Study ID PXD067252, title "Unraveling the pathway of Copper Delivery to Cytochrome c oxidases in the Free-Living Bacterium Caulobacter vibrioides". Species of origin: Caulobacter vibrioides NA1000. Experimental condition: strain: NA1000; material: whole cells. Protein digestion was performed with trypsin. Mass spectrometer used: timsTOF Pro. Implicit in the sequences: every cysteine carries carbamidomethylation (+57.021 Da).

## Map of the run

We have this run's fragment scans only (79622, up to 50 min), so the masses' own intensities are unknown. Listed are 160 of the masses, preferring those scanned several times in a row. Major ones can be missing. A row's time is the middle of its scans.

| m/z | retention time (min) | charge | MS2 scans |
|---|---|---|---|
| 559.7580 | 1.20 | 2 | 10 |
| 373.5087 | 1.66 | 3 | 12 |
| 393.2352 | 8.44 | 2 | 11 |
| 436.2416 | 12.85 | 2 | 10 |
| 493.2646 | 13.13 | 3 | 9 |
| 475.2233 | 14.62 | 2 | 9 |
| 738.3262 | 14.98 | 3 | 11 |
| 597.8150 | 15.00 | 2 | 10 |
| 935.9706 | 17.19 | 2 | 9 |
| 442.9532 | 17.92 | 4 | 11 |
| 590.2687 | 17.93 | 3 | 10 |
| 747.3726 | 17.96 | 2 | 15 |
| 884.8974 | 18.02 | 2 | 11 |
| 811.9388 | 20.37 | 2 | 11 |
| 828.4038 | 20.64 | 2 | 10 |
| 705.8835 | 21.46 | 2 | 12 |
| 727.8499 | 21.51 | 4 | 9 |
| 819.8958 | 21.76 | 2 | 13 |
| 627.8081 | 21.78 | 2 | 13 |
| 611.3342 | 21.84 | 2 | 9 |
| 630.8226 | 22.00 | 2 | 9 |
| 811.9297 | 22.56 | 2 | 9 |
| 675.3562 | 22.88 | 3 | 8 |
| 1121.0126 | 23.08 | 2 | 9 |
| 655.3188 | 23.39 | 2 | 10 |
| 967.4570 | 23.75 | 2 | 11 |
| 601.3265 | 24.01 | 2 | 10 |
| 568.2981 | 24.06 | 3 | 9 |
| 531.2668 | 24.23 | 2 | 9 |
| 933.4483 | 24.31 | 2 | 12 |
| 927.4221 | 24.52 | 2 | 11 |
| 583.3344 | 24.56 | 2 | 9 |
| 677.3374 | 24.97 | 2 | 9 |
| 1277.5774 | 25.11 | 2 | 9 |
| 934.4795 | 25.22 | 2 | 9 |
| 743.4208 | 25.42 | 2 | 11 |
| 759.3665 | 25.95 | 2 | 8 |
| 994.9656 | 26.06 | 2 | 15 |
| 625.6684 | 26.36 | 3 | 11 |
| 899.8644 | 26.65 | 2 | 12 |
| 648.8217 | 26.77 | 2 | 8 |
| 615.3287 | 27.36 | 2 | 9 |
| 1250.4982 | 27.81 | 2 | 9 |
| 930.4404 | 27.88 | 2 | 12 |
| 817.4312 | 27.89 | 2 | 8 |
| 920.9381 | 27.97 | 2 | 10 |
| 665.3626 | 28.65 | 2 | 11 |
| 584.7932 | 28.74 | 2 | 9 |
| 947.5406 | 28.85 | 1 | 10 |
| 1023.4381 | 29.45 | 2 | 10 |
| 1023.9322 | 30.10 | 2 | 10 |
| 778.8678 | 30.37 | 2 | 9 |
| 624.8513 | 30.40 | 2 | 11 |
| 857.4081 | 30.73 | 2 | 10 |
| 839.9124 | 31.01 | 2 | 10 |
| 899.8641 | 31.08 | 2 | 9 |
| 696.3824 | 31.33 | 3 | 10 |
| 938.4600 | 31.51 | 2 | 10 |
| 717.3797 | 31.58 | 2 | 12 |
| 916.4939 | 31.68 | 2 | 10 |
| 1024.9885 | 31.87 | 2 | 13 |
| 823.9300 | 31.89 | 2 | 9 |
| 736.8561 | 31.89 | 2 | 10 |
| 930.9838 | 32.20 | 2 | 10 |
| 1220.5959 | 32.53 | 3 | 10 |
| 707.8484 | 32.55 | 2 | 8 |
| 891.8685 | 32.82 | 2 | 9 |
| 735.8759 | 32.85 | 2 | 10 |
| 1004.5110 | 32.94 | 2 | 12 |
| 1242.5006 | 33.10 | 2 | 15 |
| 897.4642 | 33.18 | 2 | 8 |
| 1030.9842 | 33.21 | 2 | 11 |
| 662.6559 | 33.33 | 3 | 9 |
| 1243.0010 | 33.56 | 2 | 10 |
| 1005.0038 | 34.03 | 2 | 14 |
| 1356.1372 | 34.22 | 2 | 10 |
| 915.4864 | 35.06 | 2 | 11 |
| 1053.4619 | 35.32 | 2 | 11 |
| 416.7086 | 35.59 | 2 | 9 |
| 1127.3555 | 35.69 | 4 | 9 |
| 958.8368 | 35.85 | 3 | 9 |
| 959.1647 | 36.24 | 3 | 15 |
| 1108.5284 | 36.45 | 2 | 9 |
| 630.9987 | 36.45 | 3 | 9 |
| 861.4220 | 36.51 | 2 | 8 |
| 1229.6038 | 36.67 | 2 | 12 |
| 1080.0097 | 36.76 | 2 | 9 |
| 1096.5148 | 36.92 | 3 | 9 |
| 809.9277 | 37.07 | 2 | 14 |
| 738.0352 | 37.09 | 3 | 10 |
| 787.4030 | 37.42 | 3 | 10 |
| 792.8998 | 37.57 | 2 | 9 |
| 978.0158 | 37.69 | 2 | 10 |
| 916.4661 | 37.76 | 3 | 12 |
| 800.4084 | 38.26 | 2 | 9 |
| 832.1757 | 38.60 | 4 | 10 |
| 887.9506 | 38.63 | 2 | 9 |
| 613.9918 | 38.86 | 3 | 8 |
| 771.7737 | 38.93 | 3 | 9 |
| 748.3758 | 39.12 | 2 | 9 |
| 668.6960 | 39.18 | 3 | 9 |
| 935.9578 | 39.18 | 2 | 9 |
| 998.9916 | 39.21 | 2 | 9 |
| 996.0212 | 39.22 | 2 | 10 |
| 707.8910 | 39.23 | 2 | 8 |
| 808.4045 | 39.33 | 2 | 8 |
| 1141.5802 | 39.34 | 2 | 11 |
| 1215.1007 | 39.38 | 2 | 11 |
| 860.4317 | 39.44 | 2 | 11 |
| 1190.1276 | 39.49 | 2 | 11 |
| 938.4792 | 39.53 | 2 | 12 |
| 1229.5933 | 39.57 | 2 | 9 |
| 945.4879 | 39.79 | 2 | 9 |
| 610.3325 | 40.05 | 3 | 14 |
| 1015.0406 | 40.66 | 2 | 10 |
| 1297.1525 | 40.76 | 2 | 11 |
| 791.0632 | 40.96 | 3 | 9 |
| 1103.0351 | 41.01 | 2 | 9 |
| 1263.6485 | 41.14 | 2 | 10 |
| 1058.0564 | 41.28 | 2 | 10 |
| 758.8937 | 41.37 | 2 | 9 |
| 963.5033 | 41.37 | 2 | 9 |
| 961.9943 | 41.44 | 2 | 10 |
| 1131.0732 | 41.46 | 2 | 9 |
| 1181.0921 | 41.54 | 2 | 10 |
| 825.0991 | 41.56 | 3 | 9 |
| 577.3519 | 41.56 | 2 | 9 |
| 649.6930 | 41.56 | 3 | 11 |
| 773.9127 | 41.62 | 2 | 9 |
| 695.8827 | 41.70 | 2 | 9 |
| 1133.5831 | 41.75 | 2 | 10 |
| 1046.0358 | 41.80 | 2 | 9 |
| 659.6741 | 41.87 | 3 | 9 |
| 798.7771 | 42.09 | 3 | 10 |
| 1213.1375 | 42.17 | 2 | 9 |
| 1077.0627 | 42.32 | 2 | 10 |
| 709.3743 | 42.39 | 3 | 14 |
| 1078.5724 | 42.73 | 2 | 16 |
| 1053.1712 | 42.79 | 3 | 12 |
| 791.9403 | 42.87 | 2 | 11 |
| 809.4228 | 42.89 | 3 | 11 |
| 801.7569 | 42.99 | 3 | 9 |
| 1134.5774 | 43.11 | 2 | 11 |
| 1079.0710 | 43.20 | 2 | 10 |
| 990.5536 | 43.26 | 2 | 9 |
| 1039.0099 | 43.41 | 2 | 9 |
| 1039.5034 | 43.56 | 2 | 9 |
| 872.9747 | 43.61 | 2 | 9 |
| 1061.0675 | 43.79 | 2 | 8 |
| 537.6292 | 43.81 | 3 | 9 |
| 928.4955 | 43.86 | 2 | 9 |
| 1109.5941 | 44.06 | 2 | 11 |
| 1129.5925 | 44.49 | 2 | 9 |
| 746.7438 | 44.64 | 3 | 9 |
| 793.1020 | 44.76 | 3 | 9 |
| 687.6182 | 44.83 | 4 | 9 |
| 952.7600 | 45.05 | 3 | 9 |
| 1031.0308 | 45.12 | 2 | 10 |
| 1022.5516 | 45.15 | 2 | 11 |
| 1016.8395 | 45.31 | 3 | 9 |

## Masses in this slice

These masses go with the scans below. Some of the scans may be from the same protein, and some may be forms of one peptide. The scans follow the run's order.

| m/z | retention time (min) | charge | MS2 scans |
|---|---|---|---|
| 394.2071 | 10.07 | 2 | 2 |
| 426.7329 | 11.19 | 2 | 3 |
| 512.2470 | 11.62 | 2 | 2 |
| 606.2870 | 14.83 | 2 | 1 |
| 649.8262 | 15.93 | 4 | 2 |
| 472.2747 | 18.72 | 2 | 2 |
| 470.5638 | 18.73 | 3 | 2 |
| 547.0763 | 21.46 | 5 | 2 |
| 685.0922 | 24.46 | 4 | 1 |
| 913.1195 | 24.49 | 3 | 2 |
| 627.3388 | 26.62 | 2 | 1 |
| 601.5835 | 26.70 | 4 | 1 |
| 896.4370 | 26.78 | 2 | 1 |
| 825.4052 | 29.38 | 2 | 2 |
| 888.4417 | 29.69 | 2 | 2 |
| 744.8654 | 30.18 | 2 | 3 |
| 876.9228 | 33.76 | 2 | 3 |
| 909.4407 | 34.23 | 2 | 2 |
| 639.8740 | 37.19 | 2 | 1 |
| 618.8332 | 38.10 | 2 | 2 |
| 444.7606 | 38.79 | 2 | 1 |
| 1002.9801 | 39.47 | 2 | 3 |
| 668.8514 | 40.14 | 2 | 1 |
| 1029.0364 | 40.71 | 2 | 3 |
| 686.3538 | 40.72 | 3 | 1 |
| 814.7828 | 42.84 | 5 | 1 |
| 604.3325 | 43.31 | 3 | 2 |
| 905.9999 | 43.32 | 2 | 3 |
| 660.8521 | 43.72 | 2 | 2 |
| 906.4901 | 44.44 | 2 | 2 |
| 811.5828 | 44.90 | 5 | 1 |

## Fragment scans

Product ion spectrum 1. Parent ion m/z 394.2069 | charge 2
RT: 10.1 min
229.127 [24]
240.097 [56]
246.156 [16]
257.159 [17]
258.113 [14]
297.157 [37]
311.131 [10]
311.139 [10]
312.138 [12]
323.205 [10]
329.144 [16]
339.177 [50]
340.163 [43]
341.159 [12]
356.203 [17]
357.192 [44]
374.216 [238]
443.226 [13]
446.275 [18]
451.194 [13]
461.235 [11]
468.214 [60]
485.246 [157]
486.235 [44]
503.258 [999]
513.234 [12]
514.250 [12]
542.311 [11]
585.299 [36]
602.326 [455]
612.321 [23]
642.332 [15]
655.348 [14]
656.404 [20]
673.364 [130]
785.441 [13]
ID: GGAVEQAR 99%
Ions assigned: 229.13 [y2-NH3+], 246.16 [y2+], 329.14 [EQA internal], 356.20 [y3-H2O+], 357.19 [y3-NH3+], 374.22 [y3+], 485.25 [y4-H2O+], 486.24 [y4-NH3+], 503.26 [y4+], 585.30 [y5-NH3+], 602.33 [y5+], 655.35 [y6-H2O+], 673.36 [y6+]

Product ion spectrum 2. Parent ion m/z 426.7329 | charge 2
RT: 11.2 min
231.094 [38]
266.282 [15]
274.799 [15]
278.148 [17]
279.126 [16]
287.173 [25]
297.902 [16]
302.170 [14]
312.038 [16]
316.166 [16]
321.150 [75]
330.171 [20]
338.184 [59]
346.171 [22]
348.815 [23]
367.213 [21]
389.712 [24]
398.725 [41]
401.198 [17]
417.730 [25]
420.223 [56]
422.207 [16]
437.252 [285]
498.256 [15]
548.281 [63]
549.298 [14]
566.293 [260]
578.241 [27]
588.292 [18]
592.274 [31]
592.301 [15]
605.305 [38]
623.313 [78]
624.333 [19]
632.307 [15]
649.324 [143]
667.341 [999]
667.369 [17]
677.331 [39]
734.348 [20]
ID: GKTEVYR 99%
Ions assigned: 287.17 [b3+], 338.18 [y2+], 389.71 [y6-NH3++], 417.73 [parent-H2O++], 420.22 [y3-NH3+], 437.25 [y3+], 498.26 [b5-NH3+], 548.28 [y4-H2O+], 566.29 [y4+], 649.32 [y5-H2O+], 667.34 [y5+]

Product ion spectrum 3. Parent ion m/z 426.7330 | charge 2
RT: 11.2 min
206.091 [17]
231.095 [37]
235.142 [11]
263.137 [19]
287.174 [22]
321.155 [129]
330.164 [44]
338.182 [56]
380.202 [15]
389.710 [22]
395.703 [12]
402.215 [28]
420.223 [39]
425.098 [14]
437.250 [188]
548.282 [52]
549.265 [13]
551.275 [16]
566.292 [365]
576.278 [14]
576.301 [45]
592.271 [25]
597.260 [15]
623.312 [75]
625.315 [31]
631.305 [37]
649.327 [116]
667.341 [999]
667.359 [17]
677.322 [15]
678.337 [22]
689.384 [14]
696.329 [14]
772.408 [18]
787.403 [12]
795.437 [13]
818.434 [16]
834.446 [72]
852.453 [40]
Same precursor as scan 2 and at about the same time. The peaks in common include scan 2's b3+, y2+, y3+, y4+ and y5+.
ID: GKTEVYR 99%
Ions assigned: 231.10 [TE internal], 235.14 [VY-CO internal], 263.14 [VY internal], 287.17 [b3+], 321.16 [y2-NH3+], 330.16 [TEV internal], 338.18 [y2+], 389.71 [y6-NH3++], 420.22 [y3-NH3+], 437.25 [y3+], 548.28 [y4-H2O+], 549.27 [y4-NH3+], 566.29 [y4+], 649.33 [y5-H2O+], 667.34 [y5+], 795.44 [y6+], 852.45 [parent+]

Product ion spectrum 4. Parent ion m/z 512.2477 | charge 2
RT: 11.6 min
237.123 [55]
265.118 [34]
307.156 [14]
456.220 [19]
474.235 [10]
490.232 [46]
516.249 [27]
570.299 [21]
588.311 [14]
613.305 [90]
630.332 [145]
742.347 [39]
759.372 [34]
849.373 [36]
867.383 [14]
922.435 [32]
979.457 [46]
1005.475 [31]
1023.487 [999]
ID: TYEPSRDR 99%
Ions assigned: 237.12 [a2+], 265.12 [b2+], 307.16 [y5-NH3++], 456.22 [PSRD internal], 516.25 [y4-NH3+], 613.31 [y5-NH3+], 630.33 [y5+], 742.35 [y6-NH3+], 759.37 [y6+], 849.37 [b7+], 922.44 [y7+], 1023.49 [parent+]

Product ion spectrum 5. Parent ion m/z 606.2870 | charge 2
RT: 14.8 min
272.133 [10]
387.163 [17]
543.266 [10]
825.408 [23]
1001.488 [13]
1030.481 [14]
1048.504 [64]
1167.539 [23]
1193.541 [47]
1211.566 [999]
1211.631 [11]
ID: RDDRPSTTTY 90%
Ions assigned: 272.13 [b2+], 387.16 [b3+], 543.27 [b4+], 825.41 [y7+], 1030.48 [b9+], 1211.57 [parent+]

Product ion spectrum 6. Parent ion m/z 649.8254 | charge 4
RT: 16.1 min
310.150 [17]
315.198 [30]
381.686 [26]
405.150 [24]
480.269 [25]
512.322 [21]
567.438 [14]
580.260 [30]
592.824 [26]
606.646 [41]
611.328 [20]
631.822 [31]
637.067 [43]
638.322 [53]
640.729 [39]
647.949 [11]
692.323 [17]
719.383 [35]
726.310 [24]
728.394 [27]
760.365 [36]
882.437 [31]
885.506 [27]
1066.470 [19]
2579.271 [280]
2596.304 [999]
ID: GGYRGDRPQGDRPQGDRPQQTVR 60%; or something else 40%
Ions assigned: 381.69 [b7++], 580.26 [b11++], 719.38 [y12++], 728.39 [y6+]

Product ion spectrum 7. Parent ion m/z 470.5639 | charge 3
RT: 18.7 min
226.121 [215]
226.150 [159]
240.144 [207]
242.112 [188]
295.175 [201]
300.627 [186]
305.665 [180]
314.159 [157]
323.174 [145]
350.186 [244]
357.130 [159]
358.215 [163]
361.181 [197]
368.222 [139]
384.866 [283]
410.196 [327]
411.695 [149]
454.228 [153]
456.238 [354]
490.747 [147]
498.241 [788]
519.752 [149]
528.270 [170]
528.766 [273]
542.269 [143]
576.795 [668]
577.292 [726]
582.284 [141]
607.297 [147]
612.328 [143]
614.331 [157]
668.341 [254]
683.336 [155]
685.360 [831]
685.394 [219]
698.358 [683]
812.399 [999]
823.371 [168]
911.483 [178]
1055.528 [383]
ID: AADPGSVNSLHADR 99%
Ions assigned: 242.11 [PGS internal], 361.18 [y3+], 384.87 [y11+++], 456.24 [y8++], 490.75 [y9-H2O++], 498.24 [y4+], 519.75 [y10-NH3++], 528.27 [y10++], 576.80 [y11++], 577.29 [y11++ isotope], 698.36 [y6+], 812.40 [y7+], 911.48 [y8+], 1055.53 [y10+]

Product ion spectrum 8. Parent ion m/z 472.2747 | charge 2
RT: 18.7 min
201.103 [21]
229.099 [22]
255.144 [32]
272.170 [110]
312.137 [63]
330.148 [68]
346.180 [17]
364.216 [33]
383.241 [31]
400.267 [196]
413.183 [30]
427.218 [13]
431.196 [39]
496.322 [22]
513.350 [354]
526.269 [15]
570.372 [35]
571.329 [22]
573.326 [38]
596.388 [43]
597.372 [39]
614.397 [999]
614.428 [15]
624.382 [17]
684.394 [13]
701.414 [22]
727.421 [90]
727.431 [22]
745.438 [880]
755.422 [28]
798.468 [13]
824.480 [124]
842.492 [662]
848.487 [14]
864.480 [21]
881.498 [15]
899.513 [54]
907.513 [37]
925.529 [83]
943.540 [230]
ID: TPMTLKPR 99%
Ions assigned: 229.10 [PM internal], 255.14 [y2-NH3+], 272.17 [y2+], 312.14 [b3-H2O+], 330.15 [b3+], 346.18 [MTL internal], 364.22 [y6-H2O++], 383.24 [y3-NH3+], 400.27 [y3+], 413.18 [b4-H2O+], 431.20 [b4+], 496.32 [y4-NH3+], 513.35 [y4+], 526.27 [b5-H2O+], 571.33 [PMTLK internal], 596.39 [y5-H2O+], 597.37 [y5-NH3+], 614.40 [y5+], 727.43 [y6-H2O+], 745.44 [y6+], 824.48 [y7-H2O+], 842.49 [y7+], 943.54 [parent+]

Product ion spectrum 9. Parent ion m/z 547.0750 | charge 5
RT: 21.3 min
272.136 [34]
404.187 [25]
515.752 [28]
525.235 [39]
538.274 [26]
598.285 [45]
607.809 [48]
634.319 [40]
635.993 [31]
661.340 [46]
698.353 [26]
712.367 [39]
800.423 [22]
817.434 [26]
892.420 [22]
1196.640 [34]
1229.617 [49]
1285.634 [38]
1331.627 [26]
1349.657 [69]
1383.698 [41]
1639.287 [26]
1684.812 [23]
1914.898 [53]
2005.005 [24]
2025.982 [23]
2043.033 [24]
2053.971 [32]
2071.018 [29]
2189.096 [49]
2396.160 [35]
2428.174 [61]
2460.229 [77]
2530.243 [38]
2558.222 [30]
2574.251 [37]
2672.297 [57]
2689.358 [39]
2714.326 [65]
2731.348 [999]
ID: RDDRPSTTTYRPAPQGDRPFNQR 90%
Ions assigned: 272.14 [b2+], 515.75 [b9++], 607.81 [y10++], 634.32 [y11-H2O++], 661.34 [y5+], 800.42 [y6-NH3+], 817.43 [y6+], 1285.63 [y11+], 1331.63 [b11-H2O+], 1349.66 [b11+], 1684.81 [y14-NH3+], 1914.90 [b17+], 2005.01 [y17+], 2053.97 [b18-NH3+], 2071.02 [b18+], 2189.10 [y19+], 2460.23 [y21+], 2558.22 [y22-NH3+], 2731.35 [parent+]

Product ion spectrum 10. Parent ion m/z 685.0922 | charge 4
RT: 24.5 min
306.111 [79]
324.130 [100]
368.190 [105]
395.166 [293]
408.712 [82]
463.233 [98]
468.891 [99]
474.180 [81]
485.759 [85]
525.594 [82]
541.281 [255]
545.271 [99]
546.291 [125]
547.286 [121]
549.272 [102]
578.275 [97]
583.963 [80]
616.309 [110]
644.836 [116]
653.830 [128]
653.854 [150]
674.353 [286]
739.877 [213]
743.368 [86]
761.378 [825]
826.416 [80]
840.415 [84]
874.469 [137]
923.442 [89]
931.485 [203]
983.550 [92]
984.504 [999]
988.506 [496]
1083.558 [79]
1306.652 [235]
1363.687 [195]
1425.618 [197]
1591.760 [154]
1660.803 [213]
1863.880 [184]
ID: HGEAPAPRPAPPQGGGGGSAGGLSQEELR 99%
Ions assigned: 324.13 [b3+], 395.17 [b4+], 408.71 [b8++], 474.18 [SQEE internal], 485.76 [y9-H2O++], 541.28 [b11++], 546.29 [y4+], 583.96 [b20+++], 644.84 [b13-H2O++], 653.83 [b13++], 674.35 [y5+], 743.37 [y6-H2O+], 761.38 [y6+], 874.47 [y7+], 923.44 [b22-H2O++], 931.49 [y8+], 984.50 [b10+], 988.51 [y9+], 1306.65 [b13+], 1363.69 [b14+], 1591.76 [b18+], 1660.80 [b19-H2O+], 1863.88 [b22+]

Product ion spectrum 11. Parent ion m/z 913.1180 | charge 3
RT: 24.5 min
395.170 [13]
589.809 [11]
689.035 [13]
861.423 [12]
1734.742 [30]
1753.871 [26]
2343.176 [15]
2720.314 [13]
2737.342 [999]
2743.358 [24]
ID: HGEAPAPRPAPPQGGGGGSAGGLSQEELR 60%; or something else 40%
Ions assigned: 395.17 [b4+], 589.81 [b12++], 1753.87 [y19+], 2343.18 [y25+], 2737.34 [parent+]

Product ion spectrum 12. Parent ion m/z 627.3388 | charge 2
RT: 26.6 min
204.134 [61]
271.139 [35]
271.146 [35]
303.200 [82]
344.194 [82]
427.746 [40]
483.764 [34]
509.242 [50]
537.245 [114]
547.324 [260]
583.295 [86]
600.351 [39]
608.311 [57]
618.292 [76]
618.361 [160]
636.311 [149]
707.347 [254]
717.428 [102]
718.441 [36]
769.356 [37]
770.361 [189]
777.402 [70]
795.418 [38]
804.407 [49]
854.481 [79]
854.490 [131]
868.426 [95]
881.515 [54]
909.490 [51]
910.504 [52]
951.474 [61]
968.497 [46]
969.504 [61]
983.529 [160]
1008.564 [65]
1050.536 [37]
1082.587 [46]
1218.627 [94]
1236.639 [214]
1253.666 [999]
ID: NGVEHVAPFVGK 99%
Ions assigned: 204.13 [y2+], 271.14 [b3+], 303.20 [y3+], 344.19 [PFV internal], 427.75 [y8++], 537.25 [b5+], 547.32 [y5+], 608.31 [a6+], 618.29 [b6-H2O+], 618.36 [y6+], 636.31 [b6+], 707.35 [b7+], 717.43 [y7+], 804.41 [b8+], 854.49 [y8+], 951.47 [b9+], 983.53 [y9+], 1050.54 [b10+], 1082.59 [y10+], 1253.67 [parent+]

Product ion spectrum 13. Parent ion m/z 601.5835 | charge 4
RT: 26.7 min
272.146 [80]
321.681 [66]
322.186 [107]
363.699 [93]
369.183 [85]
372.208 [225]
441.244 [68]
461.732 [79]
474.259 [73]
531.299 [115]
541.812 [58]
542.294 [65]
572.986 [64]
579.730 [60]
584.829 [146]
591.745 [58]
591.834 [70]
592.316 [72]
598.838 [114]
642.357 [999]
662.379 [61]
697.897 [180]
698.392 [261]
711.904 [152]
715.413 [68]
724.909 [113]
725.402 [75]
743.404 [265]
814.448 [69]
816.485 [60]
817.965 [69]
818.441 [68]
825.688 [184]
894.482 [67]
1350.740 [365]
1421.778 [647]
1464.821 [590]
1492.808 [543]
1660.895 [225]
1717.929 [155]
ID: GPGGPPRGPRPGVPAAAPATPEIQR 90%
Ions assigned: 321.68 [y5++], 363.70 [y6-NH3++], 372.21 [y6++], 542.29 [b12++], 591.83 [b13++], 642.36 [y5+], 725.40 [y6-H2O+], 743.40 [y6+], 814.45 [y7+], 894.48 [y8-NH3+], 1350.74 [b15+], 1421.78 [b16+], 1464.82 [a17+], 1492.81 [b17+], 1660.90 [b19+]

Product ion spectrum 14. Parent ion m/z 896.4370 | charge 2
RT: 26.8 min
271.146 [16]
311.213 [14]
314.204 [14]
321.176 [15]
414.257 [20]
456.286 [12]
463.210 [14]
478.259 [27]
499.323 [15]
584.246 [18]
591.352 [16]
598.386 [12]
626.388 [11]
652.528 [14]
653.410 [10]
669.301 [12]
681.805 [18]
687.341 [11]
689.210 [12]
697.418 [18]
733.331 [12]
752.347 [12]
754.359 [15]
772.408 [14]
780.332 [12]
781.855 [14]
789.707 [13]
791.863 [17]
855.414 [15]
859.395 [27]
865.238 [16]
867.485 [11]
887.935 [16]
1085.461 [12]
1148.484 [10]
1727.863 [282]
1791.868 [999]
ID: LTIQAVAGDGDSADRM(+15.99)R 90%
Ions assigned: 414.26 [y3-CH4SO+], 456.29 [b4+], 478.26 [y3+], 626.39 [b6+], 697.42 [b7+], 733.33 [y6-H2O+], 887.94 [parent-NH3++], 1148.48 [y11-H2O+], 1791.87 [parent+]

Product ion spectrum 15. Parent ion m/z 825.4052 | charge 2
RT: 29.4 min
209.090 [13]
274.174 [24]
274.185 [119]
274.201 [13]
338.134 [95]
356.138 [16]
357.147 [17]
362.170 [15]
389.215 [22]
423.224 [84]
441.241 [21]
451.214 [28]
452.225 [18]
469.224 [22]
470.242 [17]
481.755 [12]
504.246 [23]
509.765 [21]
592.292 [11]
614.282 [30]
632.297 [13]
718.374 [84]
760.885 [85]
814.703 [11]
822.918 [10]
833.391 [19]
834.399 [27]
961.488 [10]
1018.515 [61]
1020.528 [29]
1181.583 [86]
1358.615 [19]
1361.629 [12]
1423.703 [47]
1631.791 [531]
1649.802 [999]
ID: EPEIYGKDTLDDVR 99%
Ions assigned: 209.09 [b2-H2O+], 274.19 [y2+], 338.13 [b3-H2O+], 389.22 [y3+], 451.21 [b4-H2O+], 469.22 [b4+], 504.25 [y4+], 509.77 [y9++], 614.28 [b5-H2O+], 632.30 [b5+], 718.37 [y6+], 760.89 [y13++], 833.39 [y7+], 961.49 [y8+], 1018.52 [y9+], 1181.58 [y10+], 1358.62 [b12-H2O+], 1423.70 [y12+], 1649.80 [parent+]

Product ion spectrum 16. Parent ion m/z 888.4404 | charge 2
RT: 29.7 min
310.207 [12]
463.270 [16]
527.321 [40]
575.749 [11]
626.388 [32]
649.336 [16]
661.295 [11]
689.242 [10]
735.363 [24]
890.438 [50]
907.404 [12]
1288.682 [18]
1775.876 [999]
ID: LTIQAVAGDGDSADRMR 90%
Ions assigned: 310.21 [b3-H2O+], 527.32 [b5+], 575.75 [y11++], 626.39 [b6+], 735.36 [y6+], 907.40 [y8+], 1775.88 [parent+]

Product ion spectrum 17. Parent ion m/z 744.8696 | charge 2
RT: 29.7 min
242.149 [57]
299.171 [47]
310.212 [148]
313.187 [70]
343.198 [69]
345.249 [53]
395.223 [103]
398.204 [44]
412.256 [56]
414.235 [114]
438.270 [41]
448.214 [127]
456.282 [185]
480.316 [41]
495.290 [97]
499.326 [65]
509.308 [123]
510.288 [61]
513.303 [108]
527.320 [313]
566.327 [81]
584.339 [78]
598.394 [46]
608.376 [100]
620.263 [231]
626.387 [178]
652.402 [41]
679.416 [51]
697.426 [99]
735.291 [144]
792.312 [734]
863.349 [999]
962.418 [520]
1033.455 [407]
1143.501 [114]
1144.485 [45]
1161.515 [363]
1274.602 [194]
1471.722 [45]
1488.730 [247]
Relative to scan 16, this peptide measures about 287.14 Da lighter. The peaks in common include that scan's b5+ and b6+. Moved by the same mass: that scan's y6+ to 448.21 (y4+ here), y8+ to 620.26 (y6+ here).
ID: LTIQAVAGDGDSADR 99%
Ions assigned: 242.15 [IQ internal], 299.17 [QAV internal], 310.21 [b3-H2O+], 313.19 [IQA internal], 343.20 [TIQ internal], 412.26 [IQAV internal], 414.24 [TIQA internal], 438.27 [b4-H2O+], 448.21 [y4+], 456.28 [b4+], 499.33 [a5+], 509.31 [b5-H2O+], 510.29 [b5-NH3+], 527.32 [b5+], 598.39 [a6+], 608.38 [b6-H2O+], 620.26 [y6+], 626.39 [b6+], 679.42 [b7-H2O+], 697.43 [b7+], 735.29 [y7+], 792.31 [y8+], 863.35 [y9+], 962.42 [y10+], 1033.46 [y11+], 1143.50 [y12-H2O+], 1144.49 [y12-NH3+], 1161.52 [y12+], 1274.60 [y13+], 1488.73 [parent+]

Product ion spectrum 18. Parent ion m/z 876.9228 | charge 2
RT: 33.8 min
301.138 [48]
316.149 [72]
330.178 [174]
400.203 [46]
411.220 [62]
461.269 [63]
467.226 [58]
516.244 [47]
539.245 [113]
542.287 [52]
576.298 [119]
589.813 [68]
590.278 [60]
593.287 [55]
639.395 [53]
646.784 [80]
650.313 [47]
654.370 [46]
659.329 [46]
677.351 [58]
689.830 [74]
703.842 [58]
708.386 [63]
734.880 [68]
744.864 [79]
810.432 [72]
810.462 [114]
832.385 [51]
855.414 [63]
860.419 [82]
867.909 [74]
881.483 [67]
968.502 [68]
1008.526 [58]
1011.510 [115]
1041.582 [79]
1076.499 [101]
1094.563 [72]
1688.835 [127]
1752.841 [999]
ID: VTFLDTPGHAAFSSM(+15.99)R 90%
Ions assigned: 330.18 [b3-H2O+], 461.27 [b4+], 576.30 [b5+], 646.78 [y12++], 659.33 [b6-H2O+], 677.35 [b6+], 867.91 [parent-H2O++], 968.50 [b9+], 1076.50 [y10+], 1752.84 [parent+]

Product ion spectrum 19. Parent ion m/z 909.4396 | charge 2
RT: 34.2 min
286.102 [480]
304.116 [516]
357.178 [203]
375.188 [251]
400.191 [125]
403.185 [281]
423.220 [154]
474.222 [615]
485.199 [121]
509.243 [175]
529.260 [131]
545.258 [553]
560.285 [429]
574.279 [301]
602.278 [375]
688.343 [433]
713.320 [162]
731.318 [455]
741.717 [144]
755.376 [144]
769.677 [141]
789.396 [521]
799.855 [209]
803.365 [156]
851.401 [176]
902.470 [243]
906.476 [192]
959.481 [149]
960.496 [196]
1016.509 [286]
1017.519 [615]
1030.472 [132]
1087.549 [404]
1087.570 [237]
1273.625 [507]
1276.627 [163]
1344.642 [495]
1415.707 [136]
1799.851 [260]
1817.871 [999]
ID: STDVAAGEAGGITQHIGAY 99%
Ions assigned: 286.10 [b3-H2O+], 304.12 [b3+], 357.18 [DVAA internal], 375.19 [a4+], 403.19 [b4+], 423.22 [y4+], 474.22 [b5+], 545.26 [b6+], 560.29 [y5+], 602.28 [b7+], 688.34 [y6+], 713.32 [b8-H2O+], 731.32 [b8+], 789.40 [y7+], 902.47 [y8+], 959.48 [y9+], 1016.51 [y10+], 1087.55 [y11+], 1273.63 [y13+], 1344.64 [y14+], 1415.71 [y15+], 1817.87 [parent+]

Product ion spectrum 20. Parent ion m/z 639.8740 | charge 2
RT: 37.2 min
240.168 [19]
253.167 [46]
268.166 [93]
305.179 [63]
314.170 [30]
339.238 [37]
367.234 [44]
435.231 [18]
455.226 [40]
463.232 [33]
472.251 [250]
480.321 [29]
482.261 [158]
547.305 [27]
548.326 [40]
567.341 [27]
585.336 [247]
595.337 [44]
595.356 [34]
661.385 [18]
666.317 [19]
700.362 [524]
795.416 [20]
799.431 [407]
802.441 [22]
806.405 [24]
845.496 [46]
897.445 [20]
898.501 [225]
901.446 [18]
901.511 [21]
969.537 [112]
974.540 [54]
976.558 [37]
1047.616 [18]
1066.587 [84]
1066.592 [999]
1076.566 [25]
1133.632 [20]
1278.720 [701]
ID: LVPAVVDIPAER 99%
Ions assigned: 268.17 [VPA internal], 314.17 [VVD internal], 367.23 [VPAV internal], 455.23 [y4-NH3+], 472.25 [y4+], 480.32 [b5+], 482.26 [PAVVD internal], 585.34 [y5+], 700.36 [y6+], 799.43 [y7+], 898.50 [y8+], 969.54 [y9+], 1066.59 [y10+]

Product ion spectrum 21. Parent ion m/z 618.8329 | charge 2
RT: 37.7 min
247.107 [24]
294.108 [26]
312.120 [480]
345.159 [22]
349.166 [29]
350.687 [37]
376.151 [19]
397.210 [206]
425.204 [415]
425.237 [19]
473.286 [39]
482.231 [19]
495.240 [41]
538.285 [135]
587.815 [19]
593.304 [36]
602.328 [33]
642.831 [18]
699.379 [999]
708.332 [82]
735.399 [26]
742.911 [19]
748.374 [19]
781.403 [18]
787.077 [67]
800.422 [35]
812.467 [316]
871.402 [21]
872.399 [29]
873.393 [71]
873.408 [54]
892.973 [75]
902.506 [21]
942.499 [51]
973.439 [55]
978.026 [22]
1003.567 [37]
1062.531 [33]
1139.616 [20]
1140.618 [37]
ID: unknown

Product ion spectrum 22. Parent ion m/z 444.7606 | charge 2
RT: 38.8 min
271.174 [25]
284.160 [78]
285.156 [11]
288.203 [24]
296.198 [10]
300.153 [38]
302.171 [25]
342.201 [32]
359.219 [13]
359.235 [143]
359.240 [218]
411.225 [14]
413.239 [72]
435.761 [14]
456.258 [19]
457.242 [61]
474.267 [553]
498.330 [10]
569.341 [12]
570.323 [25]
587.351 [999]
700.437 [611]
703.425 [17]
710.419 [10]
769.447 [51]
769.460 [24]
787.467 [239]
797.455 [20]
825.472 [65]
ID: TSLLDALR 99%
Ions assigned: 271.17 [y2-NH3+], 284.16 [b3-H2O+], 288.20 [y2+], 300.15 [LDA internal], 302.17 [b3+], 342.20 [LLD internal], 359.24 [y3+], 413.24 [LLDA internal], 456.26 [y4-H2O+], 457.24 [y4-NH3+], 474.27 [y4+], 569.34 [y5-H2O+], 570.32 [y5-NH3+], 587.35 [y5+], 700.44 [y6+], 769.46 [y7-H2O+], 787.47 [y7+]

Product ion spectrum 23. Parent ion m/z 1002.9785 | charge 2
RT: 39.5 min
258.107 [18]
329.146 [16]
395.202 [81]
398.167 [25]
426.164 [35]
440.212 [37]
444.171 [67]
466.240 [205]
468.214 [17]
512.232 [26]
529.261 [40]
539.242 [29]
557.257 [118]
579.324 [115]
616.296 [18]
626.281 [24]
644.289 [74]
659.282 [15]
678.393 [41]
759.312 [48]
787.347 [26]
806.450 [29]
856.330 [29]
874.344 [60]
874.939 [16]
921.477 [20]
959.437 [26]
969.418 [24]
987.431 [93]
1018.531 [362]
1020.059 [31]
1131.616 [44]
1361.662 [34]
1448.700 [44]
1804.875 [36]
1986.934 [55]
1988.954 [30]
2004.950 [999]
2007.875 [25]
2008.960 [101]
ID: AEGADLSDDLPDQVIAGYR 99%
Ions assigned: 258.11 [b3+], 329.15 [b4+], 395.20 [y3+], 426.16 [b5-H2O+], 440.21 [PDQV internal], 444.17 [b5+], 466.24 [y4+], 529.26 [a6+], 539.24 [b6-H2O+], 557.26 [b6+], 579.32 [y5+], 616.30 [a7+], 626.28 [b7-H2O+], 644.29 [b7+], 678.39 [y6+], 759.31 [b8+], 806.45 [y7+], 856.33 [b9-H2O+], 874.34 [b9+], 921.48 [y8+], 959.44 [a10+], 969.42 [b10-H2O+], 987.43 [b10+], 1018.53 [y9+], 1131.62 [y10+], 1361.66 [y12+], 1448.70 [y13+], 1804.88 [y17+], 2004.95 [parent+]

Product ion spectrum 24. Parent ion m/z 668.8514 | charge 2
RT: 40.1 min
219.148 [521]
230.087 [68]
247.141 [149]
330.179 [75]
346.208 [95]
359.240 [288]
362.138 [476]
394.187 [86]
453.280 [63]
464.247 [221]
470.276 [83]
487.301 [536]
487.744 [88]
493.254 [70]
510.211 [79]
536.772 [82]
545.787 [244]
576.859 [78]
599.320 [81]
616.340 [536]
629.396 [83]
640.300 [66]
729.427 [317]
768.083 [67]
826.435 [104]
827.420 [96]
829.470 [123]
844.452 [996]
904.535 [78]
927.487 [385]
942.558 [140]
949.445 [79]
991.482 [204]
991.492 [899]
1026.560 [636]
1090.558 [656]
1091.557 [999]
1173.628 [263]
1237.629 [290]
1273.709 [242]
ID: VFVM(+15.99)DLEQALR 99%
Ions assigned: 219.15 [a2+], 247.14 [b2+], 346.21 [b3+], 359.24 [y3+], 362.14 [VM(+15.99)D internal], 470.28 [y4-NH3+], 487.30 [y4+], 487.74 [y8-NH3++], 493.25 [b4+], 536.77 [y9-H2O++], 545.79 [y9++], 599.32 [y5-NH3+], 616.34 [y5+], 729.43 [y6+], 826.44 [y7-H2O+], 827.42 [y7-NH3+], 844.45 [y7+], 927.49 [y8-CH4SO+], 991.49 [y8+], 1026.56 [y9-CH4SO+], 1090.56 [y9+], 1173.63 [y10-CH4SO+], 1237.63 [y10+]

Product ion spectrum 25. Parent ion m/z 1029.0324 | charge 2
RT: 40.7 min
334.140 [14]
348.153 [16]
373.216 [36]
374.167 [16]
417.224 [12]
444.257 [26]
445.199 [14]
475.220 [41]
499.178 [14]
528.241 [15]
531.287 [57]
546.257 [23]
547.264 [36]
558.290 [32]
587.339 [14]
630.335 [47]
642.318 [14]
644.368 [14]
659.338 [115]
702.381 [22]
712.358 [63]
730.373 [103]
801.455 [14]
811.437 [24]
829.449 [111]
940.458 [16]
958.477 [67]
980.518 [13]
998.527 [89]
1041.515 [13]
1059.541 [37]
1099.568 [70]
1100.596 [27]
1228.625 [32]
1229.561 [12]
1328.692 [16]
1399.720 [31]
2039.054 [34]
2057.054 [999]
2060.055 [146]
ID: TPFEALAVETPEGAISATPR 99%
Ions assigned: 348.15 [FEA internal], 373.22 [y3+], 444.26 [y4+], 475.22 [b4+], 528.24 [b5-H2O+], 531.29 [y5+], 546.26 [b5+], 558.29 [PFEAL internal], 644.37 [y6+], 659.34 [b6+], 702.38 [a7+], 712.36 [b7-H2O+], 730.37 [b7+], 801.46 [a8+], 811.44 [b8-H2O+], 829.45 [b8+], 958.48 [b9+], 980.52 [y10-H2O+], 998.53 [y10+], 1041.52 [b10-H2O+], 1059.54 [b10+], 1099.57 [y11+], 1228.63 [y12+], 2057.05 [parent+]

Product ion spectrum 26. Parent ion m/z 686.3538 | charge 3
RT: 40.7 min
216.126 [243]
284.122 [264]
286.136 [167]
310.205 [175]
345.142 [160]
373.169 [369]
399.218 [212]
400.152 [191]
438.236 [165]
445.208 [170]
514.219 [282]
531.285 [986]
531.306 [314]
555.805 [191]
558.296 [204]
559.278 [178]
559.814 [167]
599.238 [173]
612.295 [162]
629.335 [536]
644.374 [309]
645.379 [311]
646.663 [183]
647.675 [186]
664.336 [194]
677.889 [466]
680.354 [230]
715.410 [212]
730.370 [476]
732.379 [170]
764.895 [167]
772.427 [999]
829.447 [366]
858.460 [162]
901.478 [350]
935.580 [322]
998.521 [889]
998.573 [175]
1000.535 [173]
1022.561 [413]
Same neutral mass as scan 25, in a different charge state and at about the same time. Recurring here: that scan's b7+, b8+, y5+, y6+ and y10+.
ID: TPFEALAVETPEGAISATPR 90%
Ions assigned: 284.12 [PEG internal], 445.21 [PFEA internal], 531.29 [y5+], 644.37 [y6+], 664.34 [y13++], 680.35 [parent-H2O+++], 715.41 [y7+], 730.37 [b7+], 772.43 [y8+], 829.45 [b8+], 901.48 [y9+], 998.52 [y10+]

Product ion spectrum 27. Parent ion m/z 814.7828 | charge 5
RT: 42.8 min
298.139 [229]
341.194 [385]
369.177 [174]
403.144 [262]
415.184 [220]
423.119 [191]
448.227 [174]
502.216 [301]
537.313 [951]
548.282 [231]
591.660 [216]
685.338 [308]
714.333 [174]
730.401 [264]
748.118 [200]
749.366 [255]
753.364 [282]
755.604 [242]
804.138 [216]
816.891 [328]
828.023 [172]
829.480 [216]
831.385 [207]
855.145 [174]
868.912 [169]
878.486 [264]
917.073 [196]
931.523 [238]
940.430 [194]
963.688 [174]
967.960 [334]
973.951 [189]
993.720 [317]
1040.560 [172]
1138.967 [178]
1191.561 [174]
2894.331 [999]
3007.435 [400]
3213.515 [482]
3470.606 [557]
ID: VSEADVEEGFIGADDHDEHM(+15.99)DLRPPVVTIMGHVDHGK 55%; or VSEADVEEGFIGADDHDEHMDLRPPVVTIM(+15.99)GHVDHGK 5%; or something else 40%
Ions assigned for the first candidate: 298.14 [b3-H2O+], 341.19 [y3+], 369.18 [b4-H2O+], 403.14 [SEAD internal], 415.18 [EADV internal], 502.22 [b5+], 749.37 [y7+], 878.49 [y16++], 1191.56 [y21-NH3++], 2894.33 [y26+], 3007.44 [y27+]

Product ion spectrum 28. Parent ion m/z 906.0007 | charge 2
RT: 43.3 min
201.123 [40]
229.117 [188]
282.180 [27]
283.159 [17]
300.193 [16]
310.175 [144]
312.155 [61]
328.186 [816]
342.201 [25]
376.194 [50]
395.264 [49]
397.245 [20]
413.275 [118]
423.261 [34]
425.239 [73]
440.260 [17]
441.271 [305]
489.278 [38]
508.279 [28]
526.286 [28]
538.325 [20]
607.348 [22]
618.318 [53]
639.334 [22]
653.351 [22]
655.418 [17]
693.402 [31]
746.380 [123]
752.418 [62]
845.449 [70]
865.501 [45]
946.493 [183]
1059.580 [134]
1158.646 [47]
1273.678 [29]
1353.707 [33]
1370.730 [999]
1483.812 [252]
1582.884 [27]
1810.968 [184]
ID: EVVIPDVITVQELSNR 99%
Ions assigned: 201.12 [a2+], 229.12 [b2+], 300.19 [a3+], 310.18 [b3-H2O+], 312.16 [PDV internal], 328.19 [b3+], 376.19 [y3+], 413.28 [a4+], 423.26 [b4-H2O+], 425.24 [VIPD internal], 441.27 [b4+], 489.28 [y4+], 526.29 [PDVIT internal], 538.33 [b5+], 618.32 [y5+], 653.35 [b6+], 746.38 [y6+], 752.42 [b7+], 845.45 [y7+], 865.50 [b8+], 946.49 [y8+], 1059.58 [y9+], 1158.65 [y10+], 1273.68 [y11+], 1353.71 [y12-NH3+], 1370.73 [y12+], 1483.81 [y13+], 1582.88 [y14+]

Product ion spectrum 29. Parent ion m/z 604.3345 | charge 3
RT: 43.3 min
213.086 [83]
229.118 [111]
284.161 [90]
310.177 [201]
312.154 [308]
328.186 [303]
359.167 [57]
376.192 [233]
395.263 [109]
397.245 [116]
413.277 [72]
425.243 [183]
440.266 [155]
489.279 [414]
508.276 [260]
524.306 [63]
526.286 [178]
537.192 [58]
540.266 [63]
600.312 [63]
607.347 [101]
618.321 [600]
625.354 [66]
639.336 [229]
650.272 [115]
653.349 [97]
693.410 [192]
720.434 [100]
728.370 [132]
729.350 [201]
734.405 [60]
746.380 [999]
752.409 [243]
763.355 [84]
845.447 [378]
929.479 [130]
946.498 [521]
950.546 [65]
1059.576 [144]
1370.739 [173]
Same neutral mass as scan 28, in a different charge state and at about the same time. Shared peaks include that scan's y3+, y4+, y5+, y6+, y7+, y8+, y9+ and y12+.
ID: EVVIPDVITVQELSNR 99%
Ions assigned: 213.09 [PD internal], 229.12 [b2+], 310.18 [b3-H2O+], 312.15 [PDV internal], 328.19 [b3+], 359.17 [y3-NH3+], 376.19 [y3+], 413.28 [VITV internal], 489.28 [y4+], 526.29 [PDVIT internal], 600.31 [y5-H2O+], 618.32 [y5+], 625.35 [a6+], 653.35 [b6+], 728.37 [y6-H2O+], 729.35 [y6-NH3+], 734.41 [b7-H2O+], 746.38 [y6+], 752.41 [b7+], 845.45 [y7+], 929.48 [y8-NH3+], 946.50 [y8+], 1059.58 [y9+], 1370.74 [y12+]

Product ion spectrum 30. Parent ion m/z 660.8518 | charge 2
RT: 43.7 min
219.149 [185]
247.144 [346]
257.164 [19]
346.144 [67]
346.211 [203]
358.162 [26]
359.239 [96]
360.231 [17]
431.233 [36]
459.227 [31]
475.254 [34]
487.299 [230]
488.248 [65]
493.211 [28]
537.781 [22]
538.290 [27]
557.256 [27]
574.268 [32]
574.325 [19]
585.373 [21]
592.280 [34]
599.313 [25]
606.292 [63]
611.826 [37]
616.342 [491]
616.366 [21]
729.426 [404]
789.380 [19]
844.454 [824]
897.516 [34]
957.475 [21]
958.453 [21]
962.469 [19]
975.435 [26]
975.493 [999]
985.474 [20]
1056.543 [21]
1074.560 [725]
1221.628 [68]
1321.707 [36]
Compared with scan 24, this peptide measures about 16.00 Da lighter. Shared peaks include scan 24's b2+, b3+, y3+, y4+, y5+, y6+ and y7+. Moved by the same mass, divided by the ion's charge: scan 24's y8+ to 975.49, y9+ to 1074.56, y9++ to 537.78, y10+ to 1221.63.
ID: VFVMDLEQALR 99%
Ions assigned: 219.15 [a2+], 247.14 [b2+], 346.14 [VMD internal], 346.21 [b3+], 358.16 [DLE internal], 359.24 [y3+], 459.23 [VMDL internal], 487.30 [y4+], 488.25 [y8++], 493.21 [FVMD internal], 537.78 [y9++], 574.27 [b5-H2O+], 592.28 [b5+], 599.31 [y5-NH3+], 616.34 [y5+], 729.43 [y6+], 844.45 [y7+], 957.48 [y8-H2O+], 962.47 [b8+], 975.49 [y8+], 1056.54 [y9-H2O+], 1074.56 [y9+], 1221.63 [y10+]

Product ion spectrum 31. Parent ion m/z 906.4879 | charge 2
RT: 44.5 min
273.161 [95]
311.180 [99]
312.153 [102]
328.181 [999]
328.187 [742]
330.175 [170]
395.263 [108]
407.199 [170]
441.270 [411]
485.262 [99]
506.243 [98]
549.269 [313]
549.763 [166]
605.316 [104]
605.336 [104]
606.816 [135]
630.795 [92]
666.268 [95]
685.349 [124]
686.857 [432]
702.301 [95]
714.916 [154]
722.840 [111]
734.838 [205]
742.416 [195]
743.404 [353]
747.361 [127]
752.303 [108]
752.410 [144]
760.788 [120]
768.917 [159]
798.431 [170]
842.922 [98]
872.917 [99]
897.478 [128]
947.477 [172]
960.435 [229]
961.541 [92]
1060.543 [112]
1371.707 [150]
ID: EVVIPDVITVQELSN(+0.98)R 25%; or EVVIPDVITVQ(+0.98)ELSNR 20%; or something else 55%
Ions assigned for the first candidate: 312.15 [PDV internal], 328.19 [b3+], 441.27 [b4+], 747.36 [y6+], 752.41 [b7+], 897.48 [parent-H2O++], 947.48 [y8+], 1371.71 [y12+]

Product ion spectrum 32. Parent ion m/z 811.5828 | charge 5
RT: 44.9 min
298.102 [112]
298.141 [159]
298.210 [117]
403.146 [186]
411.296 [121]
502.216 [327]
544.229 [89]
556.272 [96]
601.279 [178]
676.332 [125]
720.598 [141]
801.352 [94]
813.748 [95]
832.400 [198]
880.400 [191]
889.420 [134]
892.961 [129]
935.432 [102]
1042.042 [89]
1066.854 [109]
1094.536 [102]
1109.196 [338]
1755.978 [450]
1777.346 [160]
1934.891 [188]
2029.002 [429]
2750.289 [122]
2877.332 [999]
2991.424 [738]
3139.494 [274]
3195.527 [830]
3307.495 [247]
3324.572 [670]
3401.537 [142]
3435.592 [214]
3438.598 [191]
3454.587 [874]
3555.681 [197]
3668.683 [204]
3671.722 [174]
ID: VSEADVEEGFIGADDHDEHMDLRPPVVTIMGHVDHGK 90%
Ions assigned: 298.14 [b3-H2O+], 403.15 [SEAD internal], 502.22 [b5+], 601.28 [b6+], 880.40 [y8+], 1094.54 [y10+], 1755.98 [y16+], 2750.29 [y24+], 2991.42 [y27+], 3195.53 [y29+], 3307.50 [y30-NH3+], 3324.57 [y30+], 3435.59 [y31-H2O+]

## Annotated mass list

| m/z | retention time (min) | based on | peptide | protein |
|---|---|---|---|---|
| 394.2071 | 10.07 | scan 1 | GGAVEQAR | infB |
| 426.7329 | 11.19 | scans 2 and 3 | GKTEVYR | glnC |
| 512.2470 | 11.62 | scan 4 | TYEPSRDR | infB |
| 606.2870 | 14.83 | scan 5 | RDDRPSTTTY | infB |
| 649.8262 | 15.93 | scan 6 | GGYRGDRPQGDRPQGDRPQQTVR (uncertain) | infB, if the peptide is right |
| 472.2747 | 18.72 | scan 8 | TPMTLKPR | infB |
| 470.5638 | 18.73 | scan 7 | AADPGSVNSLHADR | CC_0261 |
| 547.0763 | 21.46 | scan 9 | RDDRPSTTTYRPAPQGDRPFNQR | infB |
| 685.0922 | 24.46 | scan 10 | HGEAPAPRPAPPQGGGGGSAGGLSQEELR | infB |
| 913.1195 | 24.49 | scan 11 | HGEAPAPRPAPPQGGGGGSAGGLSQEELR (uncertain) | infB, if the peptide is right |
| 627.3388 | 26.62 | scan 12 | NGVEHVAPFVGK | CC_0261 |
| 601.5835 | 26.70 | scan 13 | GPGGPPRGPRPGVPAAAPATPEIQR | infB |
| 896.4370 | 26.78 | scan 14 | LTIQAVAGDGDSADRM(+15.99)R | infB |
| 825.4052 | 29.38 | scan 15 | EPEIYGKDTLDDVR | aroQ |
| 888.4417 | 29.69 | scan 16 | LTIQAVAGDGDSADRMR | infB |
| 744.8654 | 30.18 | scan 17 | LTIQAVAGDGDSADR | infB |
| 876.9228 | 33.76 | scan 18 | VTFLDTPGHAAFSSM(+15.99)R | infB |
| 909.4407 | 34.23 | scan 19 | STDVAAGEAGGITQHIGAY | infB |
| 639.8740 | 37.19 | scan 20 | LVPAVVDIPAER | CC_0261 |
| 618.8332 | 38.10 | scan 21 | not assigned | - |
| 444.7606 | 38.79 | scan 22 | TSLLDALR | infB |
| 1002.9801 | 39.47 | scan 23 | AEGADLSDDLPDQVIAGYR | CC_0261 |
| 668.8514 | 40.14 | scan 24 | VFVM(+15.99)DLEQALR | glnC |
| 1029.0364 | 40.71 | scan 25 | TPFEALAVETPEGAISATPR | CC_0261 |
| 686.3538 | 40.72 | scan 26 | TPFEALAVETPEGAISATPR | CC_0261 |
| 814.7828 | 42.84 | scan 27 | VSEADVEEGFIGADDHDEHM(+15.99)DLRPPVVTIMGHVDHGK (uncertain) | infB, if the peptide is right |
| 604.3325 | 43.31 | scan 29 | EVVIPDVITVQELSNR | infB |
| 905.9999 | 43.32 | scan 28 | EVVIPDVITVQELSNR | infB |
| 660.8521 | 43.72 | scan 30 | VFVMDLEQALR | glnC |
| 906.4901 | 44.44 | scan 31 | EVVIPDVITVQELSN(+0.98)R (only a guess) | infB, if the peptide is right |
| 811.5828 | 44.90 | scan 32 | VSEADVEEGFIGADDHDEHMDLRPPVVTIMGHVDHGK | infB |

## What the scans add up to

- Scans 1, 4, 5, 8, 9, 10, 13, 14, 16, 17, 18, 19, 22, 28, 29 and 32: 14 peptides of Translation initiation factor IF-2 (infB, Q9AC25). These scans cover residues 14-21, 69-97, 206-236, 309-333, 380-396, 414-421, 425-440, 484-547 and 557-572 of its 1009 residues. Scans 6, 11, 27 and 31 may belong here too.
- Scans 2, 3, 24 and 30: 2 peptides of Nitrogen regulatory protein P-II (glnC, A0A0H3C637). These scans cover residues 41-47 and 91-101 of its 114 residues.
- Scans 7, 12, 20, 23, 25 and 26: 5 peptides of 2-dehydropantoate 2-reductase (CC_0261, Q9ABG6). These scans cover residues 34-53, 98-109, 115-126 and 217-249 of its 290 residues.